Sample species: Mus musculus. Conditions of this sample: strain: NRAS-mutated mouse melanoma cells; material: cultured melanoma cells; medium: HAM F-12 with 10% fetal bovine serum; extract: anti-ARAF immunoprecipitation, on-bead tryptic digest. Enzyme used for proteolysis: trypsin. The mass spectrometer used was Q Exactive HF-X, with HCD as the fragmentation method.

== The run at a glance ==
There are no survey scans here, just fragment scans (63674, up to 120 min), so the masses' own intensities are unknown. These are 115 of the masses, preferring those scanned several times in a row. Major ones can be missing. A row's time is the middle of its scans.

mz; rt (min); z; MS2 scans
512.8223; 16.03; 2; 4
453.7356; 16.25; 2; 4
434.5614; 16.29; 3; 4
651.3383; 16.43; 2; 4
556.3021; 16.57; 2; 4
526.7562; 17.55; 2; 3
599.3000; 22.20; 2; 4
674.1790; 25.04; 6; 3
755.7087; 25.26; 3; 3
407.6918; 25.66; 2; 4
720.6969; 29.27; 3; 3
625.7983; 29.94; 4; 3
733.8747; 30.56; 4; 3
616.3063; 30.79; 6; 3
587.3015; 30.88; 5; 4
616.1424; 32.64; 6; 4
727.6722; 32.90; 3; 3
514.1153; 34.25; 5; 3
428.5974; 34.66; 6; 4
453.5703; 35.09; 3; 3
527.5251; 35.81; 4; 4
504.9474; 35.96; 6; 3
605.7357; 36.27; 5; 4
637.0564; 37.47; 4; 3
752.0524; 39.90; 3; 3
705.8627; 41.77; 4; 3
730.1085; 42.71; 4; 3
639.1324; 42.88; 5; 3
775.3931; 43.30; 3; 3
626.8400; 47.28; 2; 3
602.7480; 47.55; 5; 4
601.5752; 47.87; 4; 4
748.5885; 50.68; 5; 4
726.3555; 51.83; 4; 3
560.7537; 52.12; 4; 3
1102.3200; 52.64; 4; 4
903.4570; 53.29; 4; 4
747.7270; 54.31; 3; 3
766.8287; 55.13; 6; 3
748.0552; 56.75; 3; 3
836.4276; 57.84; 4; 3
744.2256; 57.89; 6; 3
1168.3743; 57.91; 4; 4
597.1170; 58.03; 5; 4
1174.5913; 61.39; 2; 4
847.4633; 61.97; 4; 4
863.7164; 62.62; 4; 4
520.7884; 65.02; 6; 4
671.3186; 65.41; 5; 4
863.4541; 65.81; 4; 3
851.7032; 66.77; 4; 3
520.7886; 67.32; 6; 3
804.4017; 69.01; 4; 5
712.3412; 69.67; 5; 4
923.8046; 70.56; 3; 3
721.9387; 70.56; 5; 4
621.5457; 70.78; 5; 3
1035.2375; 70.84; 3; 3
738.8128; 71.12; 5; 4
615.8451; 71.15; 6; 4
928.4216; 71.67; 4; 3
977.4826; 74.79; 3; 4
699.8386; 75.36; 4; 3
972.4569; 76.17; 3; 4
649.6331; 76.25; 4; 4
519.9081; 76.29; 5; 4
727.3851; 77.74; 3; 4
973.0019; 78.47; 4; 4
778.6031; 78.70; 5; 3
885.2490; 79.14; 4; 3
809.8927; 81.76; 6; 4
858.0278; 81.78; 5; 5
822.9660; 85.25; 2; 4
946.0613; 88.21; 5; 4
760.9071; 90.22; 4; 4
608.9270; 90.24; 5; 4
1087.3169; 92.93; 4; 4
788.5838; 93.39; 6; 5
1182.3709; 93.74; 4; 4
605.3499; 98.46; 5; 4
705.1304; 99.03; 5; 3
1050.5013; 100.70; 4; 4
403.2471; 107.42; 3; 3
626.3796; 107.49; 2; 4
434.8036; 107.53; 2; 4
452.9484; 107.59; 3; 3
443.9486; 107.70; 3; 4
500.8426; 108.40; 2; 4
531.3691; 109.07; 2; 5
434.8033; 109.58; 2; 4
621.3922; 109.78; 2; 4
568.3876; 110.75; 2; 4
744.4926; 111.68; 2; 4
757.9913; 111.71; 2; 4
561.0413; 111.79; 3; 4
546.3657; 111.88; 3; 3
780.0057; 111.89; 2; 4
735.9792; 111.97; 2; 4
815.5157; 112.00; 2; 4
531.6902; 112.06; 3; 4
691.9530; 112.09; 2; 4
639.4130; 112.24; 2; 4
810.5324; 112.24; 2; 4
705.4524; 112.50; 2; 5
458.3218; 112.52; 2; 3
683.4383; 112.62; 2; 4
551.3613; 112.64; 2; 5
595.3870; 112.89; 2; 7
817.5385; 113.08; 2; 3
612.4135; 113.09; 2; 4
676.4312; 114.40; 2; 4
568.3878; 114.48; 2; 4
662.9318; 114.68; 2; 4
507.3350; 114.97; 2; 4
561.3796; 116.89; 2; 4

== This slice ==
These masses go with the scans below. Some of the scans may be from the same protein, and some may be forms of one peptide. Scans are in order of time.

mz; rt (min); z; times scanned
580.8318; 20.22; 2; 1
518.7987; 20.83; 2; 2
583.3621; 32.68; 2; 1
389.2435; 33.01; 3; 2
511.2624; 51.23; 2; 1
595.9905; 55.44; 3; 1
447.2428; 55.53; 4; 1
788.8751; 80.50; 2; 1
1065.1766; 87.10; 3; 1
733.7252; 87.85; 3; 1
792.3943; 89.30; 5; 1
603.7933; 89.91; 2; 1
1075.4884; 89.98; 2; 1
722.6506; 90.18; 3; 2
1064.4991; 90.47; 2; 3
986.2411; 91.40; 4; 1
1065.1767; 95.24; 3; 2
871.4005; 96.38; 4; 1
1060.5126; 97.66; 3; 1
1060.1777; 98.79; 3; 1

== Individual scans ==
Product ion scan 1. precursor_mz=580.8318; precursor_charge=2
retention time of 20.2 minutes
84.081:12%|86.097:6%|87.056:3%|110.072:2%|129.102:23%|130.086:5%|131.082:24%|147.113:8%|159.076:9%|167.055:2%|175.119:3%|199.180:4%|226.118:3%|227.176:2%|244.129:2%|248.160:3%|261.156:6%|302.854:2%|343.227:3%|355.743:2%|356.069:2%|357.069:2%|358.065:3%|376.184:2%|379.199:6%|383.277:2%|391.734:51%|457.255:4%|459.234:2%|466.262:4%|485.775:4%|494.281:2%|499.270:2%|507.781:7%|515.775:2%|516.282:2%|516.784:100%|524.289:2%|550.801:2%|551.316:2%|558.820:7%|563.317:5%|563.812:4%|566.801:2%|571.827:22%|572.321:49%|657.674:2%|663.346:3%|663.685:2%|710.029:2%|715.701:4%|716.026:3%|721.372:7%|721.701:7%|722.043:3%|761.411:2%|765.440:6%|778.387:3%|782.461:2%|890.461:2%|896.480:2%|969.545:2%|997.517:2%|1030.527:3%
Assignment: ILRGRADMTK
Probability: 0.99
Source protein: 2-oxoglutarate dehydrogenase-like, mitochondrial (Ogdhl, E9Q7L0)
Fragment ions: 84.081: Imm-K-NH3; 86.097: Imm-L/I; 129.102: y1-H2O; 130.086: y1-NH3; 147.113: y1; 199.180: a2; 227.176: b2; 248.160: y2; 379.199: y3; 383.277: b3; 391.734: b7++; 457.255: b8++; 459.234: y8-NH3++; 499.270: b9-NH3++; 507.781: b9++; 515.775: y9-NH3++; 524.289: y9++; 571.827: precursor-H2O++; 572.321: precursor-NH3++; 721.372: y6; 765.440: b7-NH3; 778.387: y7; 782.461: b7; 896.480: b8-NH3; 997.517: b9-NH3

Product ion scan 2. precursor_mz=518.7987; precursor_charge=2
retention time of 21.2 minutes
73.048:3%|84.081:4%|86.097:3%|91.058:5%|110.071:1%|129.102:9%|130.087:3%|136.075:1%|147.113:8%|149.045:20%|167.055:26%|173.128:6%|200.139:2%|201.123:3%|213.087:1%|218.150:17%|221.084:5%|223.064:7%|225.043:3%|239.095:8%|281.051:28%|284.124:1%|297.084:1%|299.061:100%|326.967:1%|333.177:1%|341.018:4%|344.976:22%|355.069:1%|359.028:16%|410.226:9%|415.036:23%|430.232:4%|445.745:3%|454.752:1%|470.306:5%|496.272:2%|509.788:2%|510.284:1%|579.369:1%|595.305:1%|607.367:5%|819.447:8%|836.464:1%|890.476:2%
Assignment: SLLRHPDAK
Probability: 0.99
Source protein: 2-oxoglutarate dehydrogenase-like, mitochondrial (Ogdhl, E9Q7L0)
Fragment ions: 84.081: Imm-K-NH3; 86.097: Imm-L/I; 110.071: Imm-H; 129.102: y1-H2O; 130.087: y1-NH3; 147.113: y1; 173.128: a2; 200.139: y2-H2O; 201.123: b2; 218.150: y2; 284.124: int(PDA); 333.177: y3; 410.226: b7++; 430.232: y4; 445.745: b8++; 470.306: b4; 509.788: precursor-H2O++; 510.284: precursor-NH3++; 579.369: a5; 607.367: b5; 819.447: b7; 836.464: y7; 890.476: b8

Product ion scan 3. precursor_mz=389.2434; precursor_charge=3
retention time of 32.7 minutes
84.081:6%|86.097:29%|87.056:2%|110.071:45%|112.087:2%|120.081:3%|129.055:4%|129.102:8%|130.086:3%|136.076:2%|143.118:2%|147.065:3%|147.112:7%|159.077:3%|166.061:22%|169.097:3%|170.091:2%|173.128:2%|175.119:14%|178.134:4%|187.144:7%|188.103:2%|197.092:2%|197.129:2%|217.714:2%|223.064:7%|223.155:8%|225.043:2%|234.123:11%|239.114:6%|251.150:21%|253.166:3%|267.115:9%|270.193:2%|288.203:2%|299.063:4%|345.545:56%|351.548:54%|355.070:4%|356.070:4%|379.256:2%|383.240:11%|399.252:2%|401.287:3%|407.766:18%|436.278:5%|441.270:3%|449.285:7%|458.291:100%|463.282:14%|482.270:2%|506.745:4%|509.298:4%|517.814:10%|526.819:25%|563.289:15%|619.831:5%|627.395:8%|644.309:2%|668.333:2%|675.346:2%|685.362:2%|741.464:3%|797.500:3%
Assignment: IHTGLSRILR
Probability: 0.99
Source protein: 2-oxoglutarate dehydrogenase-like, mitochondrial (Ogdhl, E9Q7L0)
Fragment ions: 86.097: Imm-L/I; 110.071: Imm-H; 112.087: Imm-R-NH3; 159.077: int(TG); 175.119: y1; 223.155: a2; 239.114: int(HT); 251.150: b2; 270.193: y2-H2O; 288.203: y2; 351.548: y9+++; 379.256: y6++; 383.240: precursor-H2O+++; 399.252: y7-NH3++; 401.287: y3; 407.766: y7++; 449.285: y8-H2O++; 458.291: y8++; 517.814: y9-H2O++; 526.819: y9++; 627.395: y5-NH3; 797.500: y7-NH3

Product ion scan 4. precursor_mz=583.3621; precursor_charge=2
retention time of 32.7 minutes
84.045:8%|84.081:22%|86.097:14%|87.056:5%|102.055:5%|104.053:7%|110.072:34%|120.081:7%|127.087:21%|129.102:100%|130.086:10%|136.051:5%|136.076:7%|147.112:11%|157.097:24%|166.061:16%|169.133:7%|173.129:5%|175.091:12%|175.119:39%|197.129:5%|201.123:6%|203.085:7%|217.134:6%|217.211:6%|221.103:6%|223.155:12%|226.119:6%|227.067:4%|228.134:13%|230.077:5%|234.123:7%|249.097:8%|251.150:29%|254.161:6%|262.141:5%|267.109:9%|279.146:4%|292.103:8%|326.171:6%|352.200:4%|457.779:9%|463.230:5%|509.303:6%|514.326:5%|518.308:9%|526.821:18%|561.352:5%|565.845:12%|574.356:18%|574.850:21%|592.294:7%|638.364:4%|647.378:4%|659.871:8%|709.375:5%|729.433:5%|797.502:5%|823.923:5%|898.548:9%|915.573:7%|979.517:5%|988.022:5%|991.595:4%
Same neutral mass as scan 3, at another charge and at about the same time. Recurring here: scan 3's b2, y1 and y9++.
Assignment: IHTGLSRILR
Probability: 0.90
Source protein: 2-oxoglutarate dehydrogenase-like, mitochondrial (Ogdhl, E9Q7L0)
Fragment ions: 86.097: Imm-L/I; 110.072: Imm-H; 175.119: y1; 223.155: a2; 251.150: b2; 352.200: b3; 518.308: y9-NH3++; 526.821: y9++; 574.356: precursor-H2O++; 574.850: precursor-NH3++; 797.502: y7-NH3; 898.548: y8-NH3; 915.573: y8; 991.595: b9

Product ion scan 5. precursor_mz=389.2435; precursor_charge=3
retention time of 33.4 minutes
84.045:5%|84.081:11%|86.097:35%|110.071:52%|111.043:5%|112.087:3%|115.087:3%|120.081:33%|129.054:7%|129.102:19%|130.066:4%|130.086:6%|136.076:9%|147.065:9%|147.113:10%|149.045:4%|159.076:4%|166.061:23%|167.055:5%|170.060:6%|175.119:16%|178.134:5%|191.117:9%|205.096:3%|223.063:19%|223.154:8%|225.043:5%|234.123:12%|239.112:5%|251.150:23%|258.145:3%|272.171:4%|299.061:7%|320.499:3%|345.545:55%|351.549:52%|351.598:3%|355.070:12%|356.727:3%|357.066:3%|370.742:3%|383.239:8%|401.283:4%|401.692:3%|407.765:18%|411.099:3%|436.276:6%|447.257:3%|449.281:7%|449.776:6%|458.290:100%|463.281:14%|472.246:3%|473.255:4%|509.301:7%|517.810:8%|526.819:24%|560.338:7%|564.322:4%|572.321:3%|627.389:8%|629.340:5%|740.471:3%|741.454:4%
Same precursor as scan 3. Shared peaks include that scan's b2, y1, y3, y7++, y8++, y9++ and y9+++.
Assignment: IHTGLSRILR
Probability: 0.98
Source protein: 2-oxoglutarate dehydrogenase-like, mitochondrial (Ogdhl, E9Q7L0)
Fragment ions: 86.097: Imm-L/I; 110.071: Imm-H; 112.087: Imm-R-NH3; 159.076: int(TG); 175.119: y1; 223.154: a2; 239.112: int(HT); 251.150: b2; 258.145: int(GLS); 351.549: y9+++; 370.742: y6-NH3++; 383.239: precursor-H2O+++; 401.283: y3; 407.765: y7++; 449.281: y8-H2O++; 449.776: y8-NH3++; 458.290: y8++; 517.810: y9-H2O++; 526.819: y9++; 627.389: y5-NH3; 740.471: y6-NH3

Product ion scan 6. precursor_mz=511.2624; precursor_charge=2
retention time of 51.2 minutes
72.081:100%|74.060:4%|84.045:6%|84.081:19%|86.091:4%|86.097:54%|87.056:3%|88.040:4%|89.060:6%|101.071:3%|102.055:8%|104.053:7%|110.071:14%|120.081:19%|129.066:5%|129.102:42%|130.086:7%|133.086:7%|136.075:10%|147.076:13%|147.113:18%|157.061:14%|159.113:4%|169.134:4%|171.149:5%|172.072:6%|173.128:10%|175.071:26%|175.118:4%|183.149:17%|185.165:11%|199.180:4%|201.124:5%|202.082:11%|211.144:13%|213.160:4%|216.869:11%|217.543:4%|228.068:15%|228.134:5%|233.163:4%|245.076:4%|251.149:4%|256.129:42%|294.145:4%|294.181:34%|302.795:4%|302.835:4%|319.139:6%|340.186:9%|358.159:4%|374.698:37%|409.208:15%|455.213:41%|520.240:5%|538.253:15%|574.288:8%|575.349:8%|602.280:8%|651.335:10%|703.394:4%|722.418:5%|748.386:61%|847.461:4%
Assignment: SSVPLEDFK
Probability: 0.99
Source protein: 2-oxoglutarate dehydrogenase-like, mitochondrial (Ogdhl, E9Q7L0)
Fragment ions: 72.081: Imm-V; 84.045: Imm-E-H2O; 84.081: Imm-K-NH3; 86.097: Imm-L/I; 88.040: Imm-D; 102.055: Imm-E; 120.081: Imm-F; 129.102: y1-H2O; 130.086: y1-NH3; 147.076: a2; 147.113: y1; 157.061: b2-H2O; 175.071: b2; 183.149: int(PL-CO); 211.144: int(PL); 245.076: int(ED); 256.129: b3-H2O; 294.181: y2; 340.186: int(PLE); 358.159: int(LED); 374.698: y6++; 409.208: y3; 455.213: int(PLED); 520.240: y4-H2O; 538.253: y4; 602.280: int(PLEDF); 651.335: y5; 748.386: y6; 847.461: y7

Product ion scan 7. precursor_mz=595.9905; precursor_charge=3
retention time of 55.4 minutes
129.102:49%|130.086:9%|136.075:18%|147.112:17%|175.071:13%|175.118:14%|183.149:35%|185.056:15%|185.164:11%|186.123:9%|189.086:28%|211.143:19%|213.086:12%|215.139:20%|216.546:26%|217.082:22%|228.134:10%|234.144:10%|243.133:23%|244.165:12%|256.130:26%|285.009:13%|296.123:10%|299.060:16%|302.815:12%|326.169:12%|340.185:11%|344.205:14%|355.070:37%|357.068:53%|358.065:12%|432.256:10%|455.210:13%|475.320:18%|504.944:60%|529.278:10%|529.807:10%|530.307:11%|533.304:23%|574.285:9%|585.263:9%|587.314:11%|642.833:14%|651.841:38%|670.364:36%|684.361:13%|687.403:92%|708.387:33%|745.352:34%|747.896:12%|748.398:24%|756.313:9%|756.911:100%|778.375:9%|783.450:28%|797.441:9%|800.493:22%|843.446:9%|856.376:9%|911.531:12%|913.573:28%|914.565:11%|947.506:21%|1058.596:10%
Compared with scan 6, this peptide measures about 764.44 Da heavier. Shared peaks include scan 6's b2. Shifted by that mass, divided by the ion's charge: that scan's y1 to 911.531 (y8 here), y6++ to 756.911 (y13++ here).
Assignment: SSVPLEDFKIHTGLSR
Probability: 0.99
Source protein: 2-oxoglutarate dehydrogenase-like, mitochondrial (Ogdhl, E9Q7L0)
Fragment ions: 175.071: b2; 175.118: y1; 256.130: b3-H2O; 340.185: int(PLE); 432.256: y4; 455.210: int(PLED); 504.944: y13+++; 529.807: y9++; 530.307: y9++ isotope; 533.304: y5; 587.314: y10++; 642.833: y11-H2O++; 651.841: y11++; 670.364: y6; 708.387: y12++; 747.896: y13-H2O++; 748.398: y13-NH3++; 756.911: y13++; 783.450: y7; 797.441: y14-H2O++; 911.531: y8; 1058.596: y9

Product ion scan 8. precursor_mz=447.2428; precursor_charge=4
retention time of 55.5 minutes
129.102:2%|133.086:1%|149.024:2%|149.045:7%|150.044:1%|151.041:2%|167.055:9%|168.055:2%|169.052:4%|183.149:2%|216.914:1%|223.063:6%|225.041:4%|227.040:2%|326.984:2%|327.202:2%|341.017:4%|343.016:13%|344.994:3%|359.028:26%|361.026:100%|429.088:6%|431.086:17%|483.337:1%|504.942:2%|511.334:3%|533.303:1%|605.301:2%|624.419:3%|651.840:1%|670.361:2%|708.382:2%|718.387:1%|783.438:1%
Same neutral mass as scan 7, at another charge and at about the same time. Recurring here: scan 7's y5, y6, y7, y11++, y12++ and y13+++.
Assignment: SSVPLEDFKIHTGLSR
Probability: 0.90
Source protein: 2-oxoglutarate dehydrogenase-like, mitochondrial (Ogdhl, E9Q7L0)
Fragment ions: 504.942: y13+++; 533.303: y5; 651.840: y11++; 670.361: y6; 708.382: y12++; 783.438: y7

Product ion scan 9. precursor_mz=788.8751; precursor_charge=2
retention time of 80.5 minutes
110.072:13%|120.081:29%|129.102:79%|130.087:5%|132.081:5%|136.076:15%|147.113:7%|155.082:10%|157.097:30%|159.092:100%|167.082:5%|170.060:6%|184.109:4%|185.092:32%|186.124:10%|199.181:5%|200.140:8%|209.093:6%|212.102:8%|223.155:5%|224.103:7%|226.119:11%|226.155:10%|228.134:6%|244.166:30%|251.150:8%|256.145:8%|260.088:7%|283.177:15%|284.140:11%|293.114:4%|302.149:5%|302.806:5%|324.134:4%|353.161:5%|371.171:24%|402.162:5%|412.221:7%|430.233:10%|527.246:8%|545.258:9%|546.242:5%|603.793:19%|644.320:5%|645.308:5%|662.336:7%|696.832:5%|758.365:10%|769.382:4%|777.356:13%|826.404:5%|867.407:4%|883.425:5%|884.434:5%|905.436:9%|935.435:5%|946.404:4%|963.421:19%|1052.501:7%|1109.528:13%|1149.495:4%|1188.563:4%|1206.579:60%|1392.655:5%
Assignment: SPWPGFFNVDGEPK
Probability: 0.99
Source protein: 2-oxoglutarate dehydrogenase-like, mitochondrial (Ogdhl, E9Q7L0)
Fragment ions: 120.081: Imm-F; 129.102: y1-H2O; 130.087: y1-NH3; 147.113: y1; 155.082: int(PG); 157.097: a2; 159.092: Imm-W; 167.082: b2-H2O; 185.092: b2; 226.155: y2-H2O; 244.166: y2; 256.145: int(PW-CO); 284.140: int(PW); 302.149: int(PGF); 353.161: b3-H2O; 371.171: b3; 412.221: y4-H2O; 430.233: y4; 527.246: y5-H2O; 545.258: y5; 603.793: y11++; 644.320: y6; 696.832: y12++; 758.365: y7; 905.436: y8; 1052.501: y9; 1109.528: y10; 1188.563: y11-H2O; 1206.579: y11; 1392.655: y12

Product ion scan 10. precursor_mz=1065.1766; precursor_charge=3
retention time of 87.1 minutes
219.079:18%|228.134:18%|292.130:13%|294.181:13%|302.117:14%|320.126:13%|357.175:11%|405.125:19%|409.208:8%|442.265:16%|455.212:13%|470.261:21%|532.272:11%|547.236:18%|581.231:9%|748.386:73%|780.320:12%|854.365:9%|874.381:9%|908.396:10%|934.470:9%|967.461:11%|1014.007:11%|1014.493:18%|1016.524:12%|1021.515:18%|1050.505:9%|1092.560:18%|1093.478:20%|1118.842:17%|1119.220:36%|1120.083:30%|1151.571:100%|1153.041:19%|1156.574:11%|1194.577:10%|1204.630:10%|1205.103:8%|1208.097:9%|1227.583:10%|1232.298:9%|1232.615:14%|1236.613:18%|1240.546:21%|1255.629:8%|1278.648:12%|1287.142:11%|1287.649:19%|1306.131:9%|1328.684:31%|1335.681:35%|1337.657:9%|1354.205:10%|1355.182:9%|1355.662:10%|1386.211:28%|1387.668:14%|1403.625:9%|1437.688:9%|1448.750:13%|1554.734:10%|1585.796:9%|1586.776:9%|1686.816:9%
Compared with scan 6, the neutral mass is about 2172.00 Da heavier. Recurring here: scan 6's y2, y3 and y6.
Assignment: SMTCPTTGIPEEM[Oxidation]LTHIGSVASSVPLEDFK
Probability: 0.99
Source protein: 2-oxoglutarate dehydrogenase-like, mitochondrial (Ogdhl, E9Q7L0)
Fragment ions: 219.079: b2; 292.130: a3; 294.181: y2; 302.117: b3-H2O; 320.126: b3; 357.175: int(PTTG); 405.125: b4-H2O; 409.208: y3; 455.212: int(PLED); 470.261: int(PTTGI); 748.386: y6; 874.381: b9-H2O; 934.470: y8; 1021.515: y9; 1092.560: y10; 1151.571: y21++; 1208.097: y22++; 1236.613: y23++; 1278.648: y12; 1287.142: y24++; 1287.649: y24++ isotope; 1328.684: y25-H2O++; 1335.681: y13; 1337.657: y25++; 1386.211: y26++; 1437.688: y27++; 1448.750: y14; 1585.796: y15

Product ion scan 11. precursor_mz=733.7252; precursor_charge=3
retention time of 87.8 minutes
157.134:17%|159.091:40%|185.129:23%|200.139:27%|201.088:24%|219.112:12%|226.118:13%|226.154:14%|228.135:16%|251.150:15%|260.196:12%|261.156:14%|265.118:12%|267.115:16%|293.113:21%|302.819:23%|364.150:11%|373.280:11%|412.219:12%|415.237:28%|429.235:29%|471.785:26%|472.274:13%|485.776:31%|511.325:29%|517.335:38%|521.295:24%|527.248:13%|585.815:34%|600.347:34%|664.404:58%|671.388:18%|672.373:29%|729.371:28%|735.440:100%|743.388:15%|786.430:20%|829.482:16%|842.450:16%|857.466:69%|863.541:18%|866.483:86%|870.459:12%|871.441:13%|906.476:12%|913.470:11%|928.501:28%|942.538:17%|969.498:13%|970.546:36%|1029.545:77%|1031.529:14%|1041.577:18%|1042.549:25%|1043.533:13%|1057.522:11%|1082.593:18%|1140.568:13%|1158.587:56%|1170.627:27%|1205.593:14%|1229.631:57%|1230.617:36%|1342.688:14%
Assignment: KRTVDWALAEYMAFGSLLK
Probability: 0.99
Source protein: 2-oxoglutarate dehydrogenase-like, mitochondrial (Ogdhl, E9Q7L0)
Fragment ions: 157.134: int(AL-CO); 159.091: Imm-W; 185.129: int(AL); 201.088: int(AE); 219.112: int(AF); 260.196: y2; 265.118: int(EY-CO); 293.113: int(EY); 364.150: int(AEY); 373.280: y3; 429.235: b7++; 485.776: b8++; 517.335: y5; 521.295: b9++; 585.815: b10++; 600.347: b5; 664.404: y6; 735.440: y7; 786.430: b6; 857.466: b7; 866.483: y8; 970.546: b8; 1029.545: y9; 1041.577: b9; 1140.568: y10-H2O; 1158.587: y10; 1170.627: b10; 1229.631: y11

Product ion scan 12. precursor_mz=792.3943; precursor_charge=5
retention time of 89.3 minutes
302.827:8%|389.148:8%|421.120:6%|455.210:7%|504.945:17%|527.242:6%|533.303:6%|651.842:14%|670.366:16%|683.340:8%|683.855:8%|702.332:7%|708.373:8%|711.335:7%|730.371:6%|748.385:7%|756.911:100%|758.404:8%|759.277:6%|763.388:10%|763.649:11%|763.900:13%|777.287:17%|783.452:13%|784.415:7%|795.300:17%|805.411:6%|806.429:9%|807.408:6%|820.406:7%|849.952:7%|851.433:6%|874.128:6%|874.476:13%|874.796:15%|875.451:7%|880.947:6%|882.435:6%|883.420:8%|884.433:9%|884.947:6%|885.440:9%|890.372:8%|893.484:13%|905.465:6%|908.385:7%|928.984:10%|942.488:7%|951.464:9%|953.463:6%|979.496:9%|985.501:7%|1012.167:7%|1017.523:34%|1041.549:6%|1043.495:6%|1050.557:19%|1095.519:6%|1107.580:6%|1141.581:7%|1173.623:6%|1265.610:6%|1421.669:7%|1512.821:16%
Compared with scan 7, the neutral mass is about 2171.99 Da heavier. Recurring here: scan 7's y5, y6, y7, y11++, y12++, y13++ and y13+++.
Assignment: SM[Oxidation]TCPTTGIPEEMLTHIGSVASSVPLEDFKIHTGLSR
Probability: 0.90
Source protein: 2-oxoglutarate dehydrogenase-like, mitochondrial (Ogdhl, E9Q7L0)
Fragment ions: 421.120: b4-H2O; 455.210: int(PLED); 504.945: y13+++; 533.303: y5; 651.842: y11++; 670.366: y6; 708.373: y12++; 748.385: y13-NH3++; 756.911: y13++; 777.287: b8-H2O; 783.452: y7; 795.300: b8; 849.952: y15++; 890.372: b9-H2O; 893.484: y16++; 908.385: b9; 928.984: y17++; 1017.523: y28+++; 1041.549: y20-H2O++; 1050.557: y20++; 1141.581: y32+++; 1173.623: y10; 1512.821: y13

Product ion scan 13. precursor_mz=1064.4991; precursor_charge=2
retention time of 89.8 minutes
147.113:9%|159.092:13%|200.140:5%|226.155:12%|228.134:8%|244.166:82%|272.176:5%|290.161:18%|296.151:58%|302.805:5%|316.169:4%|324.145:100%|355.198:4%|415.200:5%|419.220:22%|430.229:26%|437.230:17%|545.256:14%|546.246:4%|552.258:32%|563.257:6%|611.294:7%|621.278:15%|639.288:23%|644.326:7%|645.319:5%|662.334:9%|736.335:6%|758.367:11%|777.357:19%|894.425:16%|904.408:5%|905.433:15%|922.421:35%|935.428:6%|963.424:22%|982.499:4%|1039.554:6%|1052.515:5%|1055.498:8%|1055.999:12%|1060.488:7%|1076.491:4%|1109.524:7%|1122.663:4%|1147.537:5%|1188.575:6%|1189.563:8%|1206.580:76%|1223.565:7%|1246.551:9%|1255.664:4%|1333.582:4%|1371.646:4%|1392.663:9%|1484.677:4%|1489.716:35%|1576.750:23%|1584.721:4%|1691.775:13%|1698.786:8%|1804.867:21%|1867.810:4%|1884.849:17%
Against scan 9, this peptide measures about 551.25 Da heavier. Shared peaks include scan 9's y5, y6, y7, y8, y9, y10, y11 and y12. Shifted by that mass: scan 9's b2 to 736.335 (b6 here), b3 to 922.421 (b7 here).
Assignment: HWLDSPWPGFFNVDGEPK
Probability: 0.99
Source protein: 2-oxoglutarate dehydrogenase-like, mitochondrial (Ogdhl, E9Q7L0)
Fragment ions: 147.113: y1; 159.092: Imm-W; 226.155: y2-H2O; 244.166: y2; 296.151: a2; 324.145: b2; 355.198: y3-H2O; 415.200: int(WLD); 419.220: b3-H2O; 430.229: y4; 437.230: b3; 545.256: y5; 552.258: b4; 611.294: a5; 621.278: b5-H2O; 639.288: b5; 644.326: y6; 662.334: int(PGFFNV); 736.335: b6; 758.367: y7; 894.425: y16-NH3++; 904.408: b7-H2O; 905.433: y8; 922.421: b7; 1052.515: y9; 1055.498: precursor-H2O++; 1055.999: precursor-NH3++; 1076.491: b9; 1109.524: y10; 1188.575: y11-H2O; 1189.563: y11-NH3; 1206.580: y11; 1223.565: b10; 1392.663: y12; 1484.677: b12; 1489.716: y13; 1576.750: y14; 1691.775: y15; 1698.786: b14; 1804.867: y16; 1867.810: b16-NH3; 1884.849: b16

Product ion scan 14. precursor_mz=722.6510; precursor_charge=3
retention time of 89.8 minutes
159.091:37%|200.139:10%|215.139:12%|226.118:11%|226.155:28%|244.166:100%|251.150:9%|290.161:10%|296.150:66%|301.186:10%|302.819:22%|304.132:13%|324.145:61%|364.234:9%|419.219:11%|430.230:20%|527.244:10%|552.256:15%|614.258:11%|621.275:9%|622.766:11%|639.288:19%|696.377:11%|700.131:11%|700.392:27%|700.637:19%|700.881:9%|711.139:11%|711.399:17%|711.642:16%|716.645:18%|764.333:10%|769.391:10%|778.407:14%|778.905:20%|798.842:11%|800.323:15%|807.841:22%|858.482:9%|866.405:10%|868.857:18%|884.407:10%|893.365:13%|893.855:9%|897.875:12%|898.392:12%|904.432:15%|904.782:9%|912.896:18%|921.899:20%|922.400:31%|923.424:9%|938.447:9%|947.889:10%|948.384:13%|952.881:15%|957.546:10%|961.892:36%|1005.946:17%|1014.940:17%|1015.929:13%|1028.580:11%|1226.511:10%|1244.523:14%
Assignment: HWLDSPWPGFFNVDGEPK, carrying a calcium ion in place of two protons (+37.947 Da) at an undetermined site
Probability: 0.40
Alternatives: something unlisted - 0.60
Source protein: 2-oxoglutarate dehydrogenase-like, mitochondrial (Ogdhl, E9Q7L0), if the peptide is right
Fragment ions: 159.091: Imm-W; 226.155: y2-H2O; 244.166: y2; 296.150: a2; 324.145: b2; 419.219: b3-H2O; 430.230: y4; 552.256: b4; 614.258: y11-NH3++; 621.275: b5-H2O; 622.766: y11++; 639.288: b5; 716.645: precursor-H2O+++; 764.333: y13++; 798.842: y14-H2O++; 807.841: y14++; 868.857: b14++; 912.896: y16-H2O++; 921.899: y16++; 922.400: y16++ isotope; 952.881: b16-H2O++; 961.892: b16++; 1005.946: y17-H2O++; 1014.940: y17++; 1226.511: y11-H2O; 1244.523: y11

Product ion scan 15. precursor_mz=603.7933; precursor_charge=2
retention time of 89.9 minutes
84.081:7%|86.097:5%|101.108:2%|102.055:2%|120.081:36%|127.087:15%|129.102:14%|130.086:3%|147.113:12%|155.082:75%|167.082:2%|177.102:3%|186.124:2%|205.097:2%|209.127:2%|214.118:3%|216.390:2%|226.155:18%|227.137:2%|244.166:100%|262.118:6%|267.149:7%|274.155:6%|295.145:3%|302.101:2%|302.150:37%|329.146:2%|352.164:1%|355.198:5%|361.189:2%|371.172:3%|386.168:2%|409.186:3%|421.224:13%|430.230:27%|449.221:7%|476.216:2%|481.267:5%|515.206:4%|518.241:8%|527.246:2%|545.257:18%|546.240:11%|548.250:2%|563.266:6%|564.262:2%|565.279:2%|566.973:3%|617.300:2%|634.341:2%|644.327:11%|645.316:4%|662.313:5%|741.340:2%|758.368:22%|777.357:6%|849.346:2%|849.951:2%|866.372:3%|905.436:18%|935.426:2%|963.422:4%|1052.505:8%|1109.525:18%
Compared with scan 9, the neutral mass is about 370.16 Da lighter. Shared peaks include that scan's y2, y4, y5, y6, y7, y8, y9 and y10.
Assignment: PGFFNVDGEPK
Probability: 0.99
Source protein: 2-oxoglutarate dehydrogenase-like, mitochondrial (Ogdhl, E9Q7L0)
Fragment ions: 84.081: Imm-K-NH3; 101.108: Imm-K; 102.055: Imm-E; 120.081: Imm-F; 127.087: a2; 129.102: y1-H2O; 130.086: y1-NH3; 147.113: y1; 155.082: b2; 177.102: int(GF-CO); 186.124: int(NV-CO); 205.097: int(GF); 214.118: int(NV); 226.155: y2-H2O; 227.137: y2-NH3; 244.166: y2; 262.118: int(FN); 267.149: int(FF-CO); 274.155: a3; 295.145: int(FF); 302.101: int(DGE); 302.150: b3; 329.146: int(NVD); 352.164: int(GFF); 355.198: y3-H2O; 361.189: int(FNV); 371.172: y7-NH3++; 386.168: int(NVDG); 409.186: int(FFN); 421.224: a4; 430.230: y4; 449.221: b4; 476.216: int(FNVD); 518.241: y9-NH3++; 527.246: y5-H2O; 545.257: y5; 546.240: b5-NH3; 563.266: b5; 644.327: y6; 741.340: y7-NH3; 758.368: y7; 777.357: b7; 905.436: y8; 935.426: a9; 963.422: b9; 1052.505: y9; 1109.525: y10

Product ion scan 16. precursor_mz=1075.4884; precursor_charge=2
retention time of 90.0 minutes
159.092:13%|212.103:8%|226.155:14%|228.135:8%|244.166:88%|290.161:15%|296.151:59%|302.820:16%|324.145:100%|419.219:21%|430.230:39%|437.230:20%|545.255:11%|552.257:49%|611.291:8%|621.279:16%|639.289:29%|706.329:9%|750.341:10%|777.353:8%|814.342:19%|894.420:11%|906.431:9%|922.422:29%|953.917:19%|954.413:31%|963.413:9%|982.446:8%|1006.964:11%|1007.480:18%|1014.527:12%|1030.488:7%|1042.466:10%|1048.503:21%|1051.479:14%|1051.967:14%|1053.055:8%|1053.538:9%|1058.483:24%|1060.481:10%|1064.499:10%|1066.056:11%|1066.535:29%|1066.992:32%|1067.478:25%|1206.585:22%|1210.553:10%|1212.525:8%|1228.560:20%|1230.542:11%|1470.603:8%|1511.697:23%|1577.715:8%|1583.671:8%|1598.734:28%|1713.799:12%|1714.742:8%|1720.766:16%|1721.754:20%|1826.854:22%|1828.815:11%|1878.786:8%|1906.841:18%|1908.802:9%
Assignment: HWLDSPWPGFFNVDGEPK with a sodium ion in place of a proton (+21.982 Da); the site is not settled
Probability: 0.40
Alternatives: something unlisted - 0.60
Source protein: 2-oxoglutarate dehydrogenase-like, mitochondrial (Ogdhl, E9Q7L0), if the peptide is right
Fragment ions: 159.092: Imm-W; 226.155: y2-H2O; 244.166: y2; 296.151: a2; 324.145: b2; 419.219: b3-H2O; 430.230: y4; 437.230: b3; 552.257: b4; 611.291: a5; 621.279: b5-H2O; 639.289: b5; 922.422: b7; 953.917: b16++; 954.413: b16++ isotope; 1006.964: y17++; 1058.483: b9-H2O; 1066.992: precursor-NH3++; 1210.553: y11-H2O; 1228.560: y11; 1511.697: y13; 1598.734: y14; 1720.766: b14; 1721.754: b14 isotope; 1826.854: y16

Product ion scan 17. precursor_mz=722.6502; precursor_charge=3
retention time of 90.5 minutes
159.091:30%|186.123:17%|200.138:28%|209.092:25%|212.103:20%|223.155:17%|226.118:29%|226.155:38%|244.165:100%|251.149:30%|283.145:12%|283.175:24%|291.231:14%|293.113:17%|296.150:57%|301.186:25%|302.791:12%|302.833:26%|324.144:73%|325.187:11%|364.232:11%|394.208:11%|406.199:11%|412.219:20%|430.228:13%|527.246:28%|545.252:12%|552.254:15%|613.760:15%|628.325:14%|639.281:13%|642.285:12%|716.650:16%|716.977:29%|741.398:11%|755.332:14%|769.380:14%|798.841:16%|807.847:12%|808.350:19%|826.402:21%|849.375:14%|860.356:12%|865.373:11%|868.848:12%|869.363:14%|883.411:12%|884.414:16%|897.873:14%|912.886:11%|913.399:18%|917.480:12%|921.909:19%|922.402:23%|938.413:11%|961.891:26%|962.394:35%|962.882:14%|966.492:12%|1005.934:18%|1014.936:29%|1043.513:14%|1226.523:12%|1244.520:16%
Assignment: HWLDSPWPGFFNVDGEPK with a calcium ion in place of two protons (+37.947 Da); the site is not settled
Probability: 0.40
Alternatives: something unlisted - 0.60
Source protein: 2-oxoglutarate dehydrogenase-like, mitochondrial (Ogdhl, E9Q7L0), if the peptide is right
Fragment ions: 159.091: Imm-W; 226.155: y2-H2O; 244.165: y2; 296.150: a2; 324.144: b2; 412.219: y4-H2O; 430.228: y4; 552.254: b4; 613.760: y11-H2O++; 639.281: b5; 716.650: precursor-H2O+++; 716.977: precursor-NH3+++; 755.332: y13-H2O++; 798.841: y14-H2O++; 807.847: y14++; 808.350: y14++ isotope; 860.356: b14-NH3++; 868.848: b14++; 912.886: y16-H2O++; 913.399: y16-NH3++; 921.909: y16++; 961.891: b16++; 962.394: b16++ isotope; 1005.934: y17-H2O++; 1014.936: y17++; 1226.523: y11-H2O; 1244.520: y11

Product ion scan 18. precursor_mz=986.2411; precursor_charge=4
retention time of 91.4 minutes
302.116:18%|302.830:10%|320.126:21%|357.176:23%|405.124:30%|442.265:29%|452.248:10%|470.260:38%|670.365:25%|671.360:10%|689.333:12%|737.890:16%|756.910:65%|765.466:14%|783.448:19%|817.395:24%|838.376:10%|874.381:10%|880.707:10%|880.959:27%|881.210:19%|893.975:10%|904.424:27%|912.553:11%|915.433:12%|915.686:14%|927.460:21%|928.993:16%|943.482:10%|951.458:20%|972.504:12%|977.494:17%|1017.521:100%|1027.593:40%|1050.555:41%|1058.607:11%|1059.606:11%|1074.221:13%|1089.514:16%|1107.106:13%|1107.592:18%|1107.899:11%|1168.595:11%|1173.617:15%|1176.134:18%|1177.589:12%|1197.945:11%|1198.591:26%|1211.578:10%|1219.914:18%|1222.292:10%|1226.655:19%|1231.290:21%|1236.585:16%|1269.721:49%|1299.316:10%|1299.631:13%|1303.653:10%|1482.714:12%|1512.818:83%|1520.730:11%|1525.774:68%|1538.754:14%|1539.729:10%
Against scan 12, the neutral mass is about 16.00 Da lighter. Recurring here: that scan's y6, y7, y10, y13, y13++, y17++, y20++ and y28+++.
Assignment: SMTCPTTGIPEEMLTHIGSVASSVPLEDFKIHTGLSR
Probability: 0.90
Source protein: 2-oxoglutarate dehydrogenase-like, mitochondrial (Ogdhl, E9Q7L0)
Fragment ions: 302.116: b3-H2O; 320.126: b3; 357.176: int(PTTG); 405.124: b4-H2O; 470.260: int(PTTGI); 670.365: y6; 756.910: y13++; 783.448: y7; 874.381: b9-H2O; 928.993: y17++; 1017.521: y28+++; 1050.555: y20++; 1058.607: y9; 1059.606: y9 isotope; 1074.221: y30+++; 1107.106: y21++; 1107.899: y31+++; 1173.617: y10; 1512.818: y13; 1525.774: y28++

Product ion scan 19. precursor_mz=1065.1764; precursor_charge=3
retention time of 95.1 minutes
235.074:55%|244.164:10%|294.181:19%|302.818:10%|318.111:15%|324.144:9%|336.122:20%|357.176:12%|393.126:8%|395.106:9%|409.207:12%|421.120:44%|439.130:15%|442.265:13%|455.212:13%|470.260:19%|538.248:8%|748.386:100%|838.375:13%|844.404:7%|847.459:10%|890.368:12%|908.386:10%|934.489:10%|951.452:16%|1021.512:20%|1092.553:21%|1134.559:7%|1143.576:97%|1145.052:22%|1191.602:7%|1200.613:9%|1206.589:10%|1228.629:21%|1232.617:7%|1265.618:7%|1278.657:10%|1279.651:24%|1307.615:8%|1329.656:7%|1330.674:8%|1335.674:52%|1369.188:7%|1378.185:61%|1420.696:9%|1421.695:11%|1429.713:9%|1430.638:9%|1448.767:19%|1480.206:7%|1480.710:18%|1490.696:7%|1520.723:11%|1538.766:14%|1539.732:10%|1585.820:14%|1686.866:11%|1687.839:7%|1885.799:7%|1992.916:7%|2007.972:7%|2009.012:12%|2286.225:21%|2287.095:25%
Same precursor as scan 10, but 8 min later. A modification may sit on another residue here, which would move the fragments between the two sites. Shared peaks include scan 10's y6, y8, y9, y10, y12, y13, y14 and y15.
Assignment: SM[Oxidation]TCPTTGIPEEMLTHIGSVASSVPLEDFK
Probability: 0.99
Source protein: 2-oxoglutarate dehydrogenase-like, mitochondrial (Ogdhl, E9Q7L0)
Fragment ions: 235.074: b2; 294.181: y2; 318.111: b3-H2O; 336.122: b3; 357.176: int(PTTG); 409.207: y3; 421.120: b4-H2O; 439.130: b4; 455.212: int(PLED); 470.260: int(PTTGI); 538.248: y4; 748.386: y6; 847.459: y7; 890.368: b9-H2O; 908.386: b9; 934.489: y8; 1021.512: y9; 1092.553: y10; 1134.559: y21-H2O++; 1143.576: y21++; 1228.629: y23++; 1278.657: y12; 1329.656: y25++; 1335.674: y13; 1369.188: y26-H2O++; 1378.185: y26++; 1420.696: y27-H2O++; 1429.713: y27++; 1448.767: y14; 1480.206: y28++; 1480.710: y28++ isotope; 1585.820: y15; 1686.866: y16

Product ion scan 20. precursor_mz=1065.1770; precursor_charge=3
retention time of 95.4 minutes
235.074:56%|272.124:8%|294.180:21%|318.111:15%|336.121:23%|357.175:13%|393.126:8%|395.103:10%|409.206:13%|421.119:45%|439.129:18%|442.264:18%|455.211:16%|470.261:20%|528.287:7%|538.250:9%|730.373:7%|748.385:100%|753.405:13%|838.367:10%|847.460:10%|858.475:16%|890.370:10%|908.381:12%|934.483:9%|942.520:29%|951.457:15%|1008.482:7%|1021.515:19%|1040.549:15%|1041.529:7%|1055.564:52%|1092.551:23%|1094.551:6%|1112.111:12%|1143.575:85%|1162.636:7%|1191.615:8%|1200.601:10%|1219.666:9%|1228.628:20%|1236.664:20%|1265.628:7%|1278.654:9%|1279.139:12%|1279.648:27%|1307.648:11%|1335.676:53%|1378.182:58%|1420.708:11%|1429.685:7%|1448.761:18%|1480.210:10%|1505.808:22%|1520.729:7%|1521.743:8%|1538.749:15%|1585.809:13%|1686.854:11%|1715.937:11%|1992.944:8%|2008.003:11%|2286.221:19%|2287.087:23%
Same precursor as scan 10, but 8 min later. A modification may sit on another residue here, which would move the fragments between the two sites. The peaks in common include scan 10's y6, y8, y9, y10, y12, y13, y14 and y15.
Assignment: SM[Oxidation]TCPTTGIPEEMLTHIGSVASSVPLEDFK
Probability: 0.99
Source protein: 2-oxoglutarate dehydrogenase-like, mitochondrial (Ogdhl, E9Q7L0)
Fragment ions: 235.074: b2; 272.124: b3-CH4SO; 294.180: y2; 318.111: b3-H2O; 336.121: b3; 357.175: int(PTTG); 409.206: y3; 421.119: b4-H2O; 439.129: b4; 455.211: int(PLED); 470.261: int(PTTGI); 538.250: y4; 730.373: y6-H2O; 748.385: y6; 847.460: y7; 890.370: b9-H2O; 908.381: b9; 934.483: y8; 1021.515: y9; 1092.551: y10; 1143.575: y21++; 1191.615: y11; 1228.628: y23++; 1278.654: y12; 1279.139: y24++; 1279.648: y24++ isotope; 1335.676: y13; 1378.182: y26++; 1420.708: y27-H2O++; 1429.685: y27++; 1448.761: y14; 1480.210: y28++; 1585.809: y15; 1686.854: y16

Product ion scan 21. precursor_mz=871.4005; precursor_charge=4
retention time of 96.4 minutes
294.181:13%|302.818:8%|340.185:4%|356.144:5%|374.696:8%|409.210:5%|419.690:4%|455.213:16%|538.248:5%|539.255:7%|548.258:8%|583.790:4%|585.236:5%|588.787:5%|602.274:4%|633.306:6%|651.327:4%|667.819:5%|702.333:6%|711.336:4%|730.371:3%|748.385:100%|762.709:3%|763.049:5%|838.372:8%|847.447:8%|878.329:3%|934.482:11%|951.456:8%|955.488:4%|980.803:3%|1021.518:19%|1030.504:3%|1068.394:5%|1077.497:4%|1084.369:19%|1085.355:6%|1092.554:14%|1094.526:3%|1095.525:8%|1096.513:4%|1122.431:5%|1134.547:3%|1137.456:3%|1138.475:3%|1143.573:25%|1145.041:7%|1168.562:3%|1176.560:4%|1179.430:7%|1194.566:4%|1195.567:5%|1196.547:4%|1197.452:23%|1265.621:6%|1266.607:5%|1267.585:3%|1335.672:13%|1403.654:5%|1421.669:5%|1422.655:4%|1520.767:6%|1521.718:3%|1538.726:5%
Assignment: SMTC[Glutathione]PTTGIPEEMLTHIGSVASSVPLEDFK
Probability: 0.35
Alternatives: something unlisted - 0.65
Source protein: 2-oxoglutarate dehydrogenase-like, mitochondrial (Ogdhl, E9Q7L0), if the peptide is right
Fragment ions: 294.181: y2; 340.185: int(IPE); 356.144: int(PEE); 374.696: y6++; 409.210: y3; 455.213: int(PLED); 538.248: y4; 651.327: y5; 730.371: y20+++; 748.385: y6; 762.709: y21+++; 763.049: y21+++ isotope; 847.447: y7; 934.482: y8; 1021.518: y9; 1030.504: y19++; 1084.369: b8; 1092.554: y10; 1134.547: y21-H2O++; 1137.456: b19-H2O++; 1143.573: y21++; 1179.430: b9-H2O; 1197.452: b9; 1335.672: y13

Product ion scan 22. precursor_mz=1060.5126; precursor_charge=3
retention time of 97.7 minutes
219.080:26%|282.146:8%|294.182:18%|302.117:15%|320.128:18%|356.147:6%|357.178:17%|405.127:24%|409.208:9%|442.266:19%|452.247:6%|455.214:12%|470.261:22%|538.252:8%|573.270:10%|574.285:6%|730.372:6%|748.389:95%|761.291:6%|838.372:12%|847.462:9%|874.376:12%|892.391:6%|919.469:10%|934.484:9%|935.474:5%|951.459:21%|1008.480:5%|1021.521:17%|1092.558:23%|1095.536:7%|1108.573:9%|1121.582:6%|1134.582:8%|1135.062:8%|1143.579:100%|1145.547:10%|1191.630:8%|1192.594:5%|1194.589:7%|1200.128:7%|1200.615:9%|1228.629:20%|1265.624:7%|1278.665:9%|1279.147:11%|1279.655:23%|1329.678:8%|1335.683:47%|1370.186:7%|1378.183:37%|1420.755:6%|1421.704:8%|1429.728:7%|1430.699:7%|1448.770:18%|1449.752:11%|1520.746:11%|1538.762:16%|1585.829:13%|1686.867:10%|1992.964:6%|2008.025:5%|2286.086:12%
Assignment: SMTCPTTGIPEEMLTHIGSVASSVPLEDFK selected as M+2
Probability: 0.99
Source protein: 2-oxoglutarate dehydrogenase-like, mitochondrial (Ogdhl, E9Q7L0)
Fragment ions: 219.080: b2; 294.182: y2; 302.117: b3-H2O; 320.128: b3; 356.147: int(PEE); 357.178: int(PTTG); 405.127: b4-H2O; 409.208: y3; 455.214: int(PLED); 470.261: int(PTTGI); 538.252: y4; 730.372: y6-H2O; 748.389: y6; 761.291: b8-H2O; 847.462: y7; 874.376: b9-H2O; 892.391: b9; 934.484: y8; 1021.521: y9; 1092.558: y10; 1135.062: y21-NH3++; 1143.579: y21++; 1191.630: y11; 1200.128: y22++; 1228.629: y23++; 1278.665: y12; 1279.147: y24++; 1279.655: y24++ isotope; 1329.678: y25++; 1335.683: y13; 1378.183: y26++; 1448.770: y14; 1585.829: y15; 1686.867: y16

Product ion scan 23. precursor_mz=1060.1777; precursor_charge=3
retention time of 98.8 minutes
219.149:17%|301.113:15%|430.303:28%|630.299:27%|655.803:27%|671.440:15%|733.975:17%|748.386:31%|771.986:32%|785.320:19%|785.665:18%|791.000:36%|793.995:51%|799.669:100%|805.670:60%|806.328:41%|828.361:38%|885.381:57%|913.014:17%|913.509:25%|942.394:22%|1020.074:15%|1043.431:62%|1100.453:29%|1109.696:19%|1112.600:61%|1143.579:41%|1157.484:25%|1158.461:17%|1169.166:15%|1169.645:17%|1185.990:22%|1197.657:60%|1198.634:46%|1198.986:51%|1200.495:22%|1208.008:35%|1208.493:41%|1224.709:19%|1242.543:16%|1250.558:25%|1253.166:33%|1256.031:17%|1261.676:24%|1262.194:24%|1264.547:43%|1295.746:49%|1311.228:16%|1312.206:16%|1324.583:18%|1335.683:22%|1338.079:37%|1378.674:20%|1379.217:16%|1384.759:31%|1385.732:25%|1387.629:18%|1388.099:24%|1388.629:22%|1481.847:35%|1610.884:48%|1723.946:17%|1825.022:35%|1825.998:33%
Assignment: SMTCPTTGIPEEMLTHIGSVASSVPLEDFK selected as M+1
Probability: 0.60
Alternatives: something unlisted - 0.40
Source protein: 2-oxoglutarate dehydrogenase-like, mitochondrial (Ogdhl, E9Q7L0), if the peptide is right
Fragment ions: 748.386: y6; 1100.453: b11-H2O; 1143.579: y21++; 1335.683: y13

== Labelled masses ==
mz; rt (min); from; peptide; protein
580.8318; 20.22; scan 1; ILRGRADMTK; Ogdhl
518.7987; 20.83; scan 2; SLLRHPDAK; Ogdhl
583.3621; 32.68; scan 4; IHTGLSRILR; Ogdhl
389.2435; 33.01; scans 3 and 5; IHTGLSRILR; Ogdhl
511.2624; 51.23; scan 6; SSVPLEDFK; Ogdhl
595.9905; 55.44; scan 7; SSVPLEDFKIHTGLSR; Ogdhl
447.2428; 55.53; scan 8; SSVPLEDFKIHTGLSR; Ogdhl
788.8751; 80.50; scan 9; SPWPGFFNVDGEPK; Ogdhl
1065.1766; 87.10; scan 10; SMTCPTTGIPEEM[Oxidation]LTHIGSVASSVPLEDFK; Ogdhl
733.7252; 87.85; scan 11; KRTVDWALAEYMAFGSLLK; Ogdhl
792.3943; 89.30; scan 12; SM[Oxidation]TCPTTGIPEEMLTHIGSVASSVPLEDFKIHTGLSR; Ogdhl
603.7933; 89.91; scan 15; PGFFNVDGEPK; Ogdhl
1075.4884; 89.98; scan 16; HWLDSPWPGFFNVDGEPK with a sodium ion in place of a proton (+21.982 Da) (unlocalised) (only a guess); Ogdhl, if the peptide is right
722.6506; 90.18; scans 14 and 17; HWLDSPWPGFFNVDGEPK and a calcium ion in place of two protons (+37.947 Da), position not fixed by the fragments (only a guess); Ogdhl, if the peptide is right
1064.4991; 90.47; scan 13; HWLDSPWPGFFNVDGEPK; Ogdhl
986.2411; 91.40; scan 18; SMTCPTTGIPEEMLTHIGSVASSVPLEDFKIHTGLSR; Ogdhl
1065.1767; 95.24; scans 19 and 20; SM[Oxidation]TCPTTGIPEEMLTHIGSVASSVPLEDFK; Ogdhl
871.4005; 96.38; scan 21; SMTC[Glutathione]PTTGIPEEMLTHIGSVASSVPLEDFK (only a guess); Ogdhl, if the peptide is right
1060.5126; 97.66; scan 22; SMTCPTTGIPEEMLTHIGSVASSVPLEDFK selected as M+2; Ogdhl
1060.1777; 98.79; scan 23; SMTCPTTGIPEEMLTHIGSVASSVPLEDFK selected as M+1 (uncertain); Ogdhl, if the peptide is right

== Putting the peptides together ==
- Scans 1, 2, 3, 4, 5, 6, 7, 8, 9, 10, 11, 12, 13, 15, 18, 19, 20 and 22: 11 peptides of 2-oxoglutarate dehydrogenase-like, mitochondrial (Ogdhl, E9Q7L0). These scans cover residues 589-672 and 866-874 of its 1029 residues. Scans 14, 16, 17, 21 and 23 may belong here too.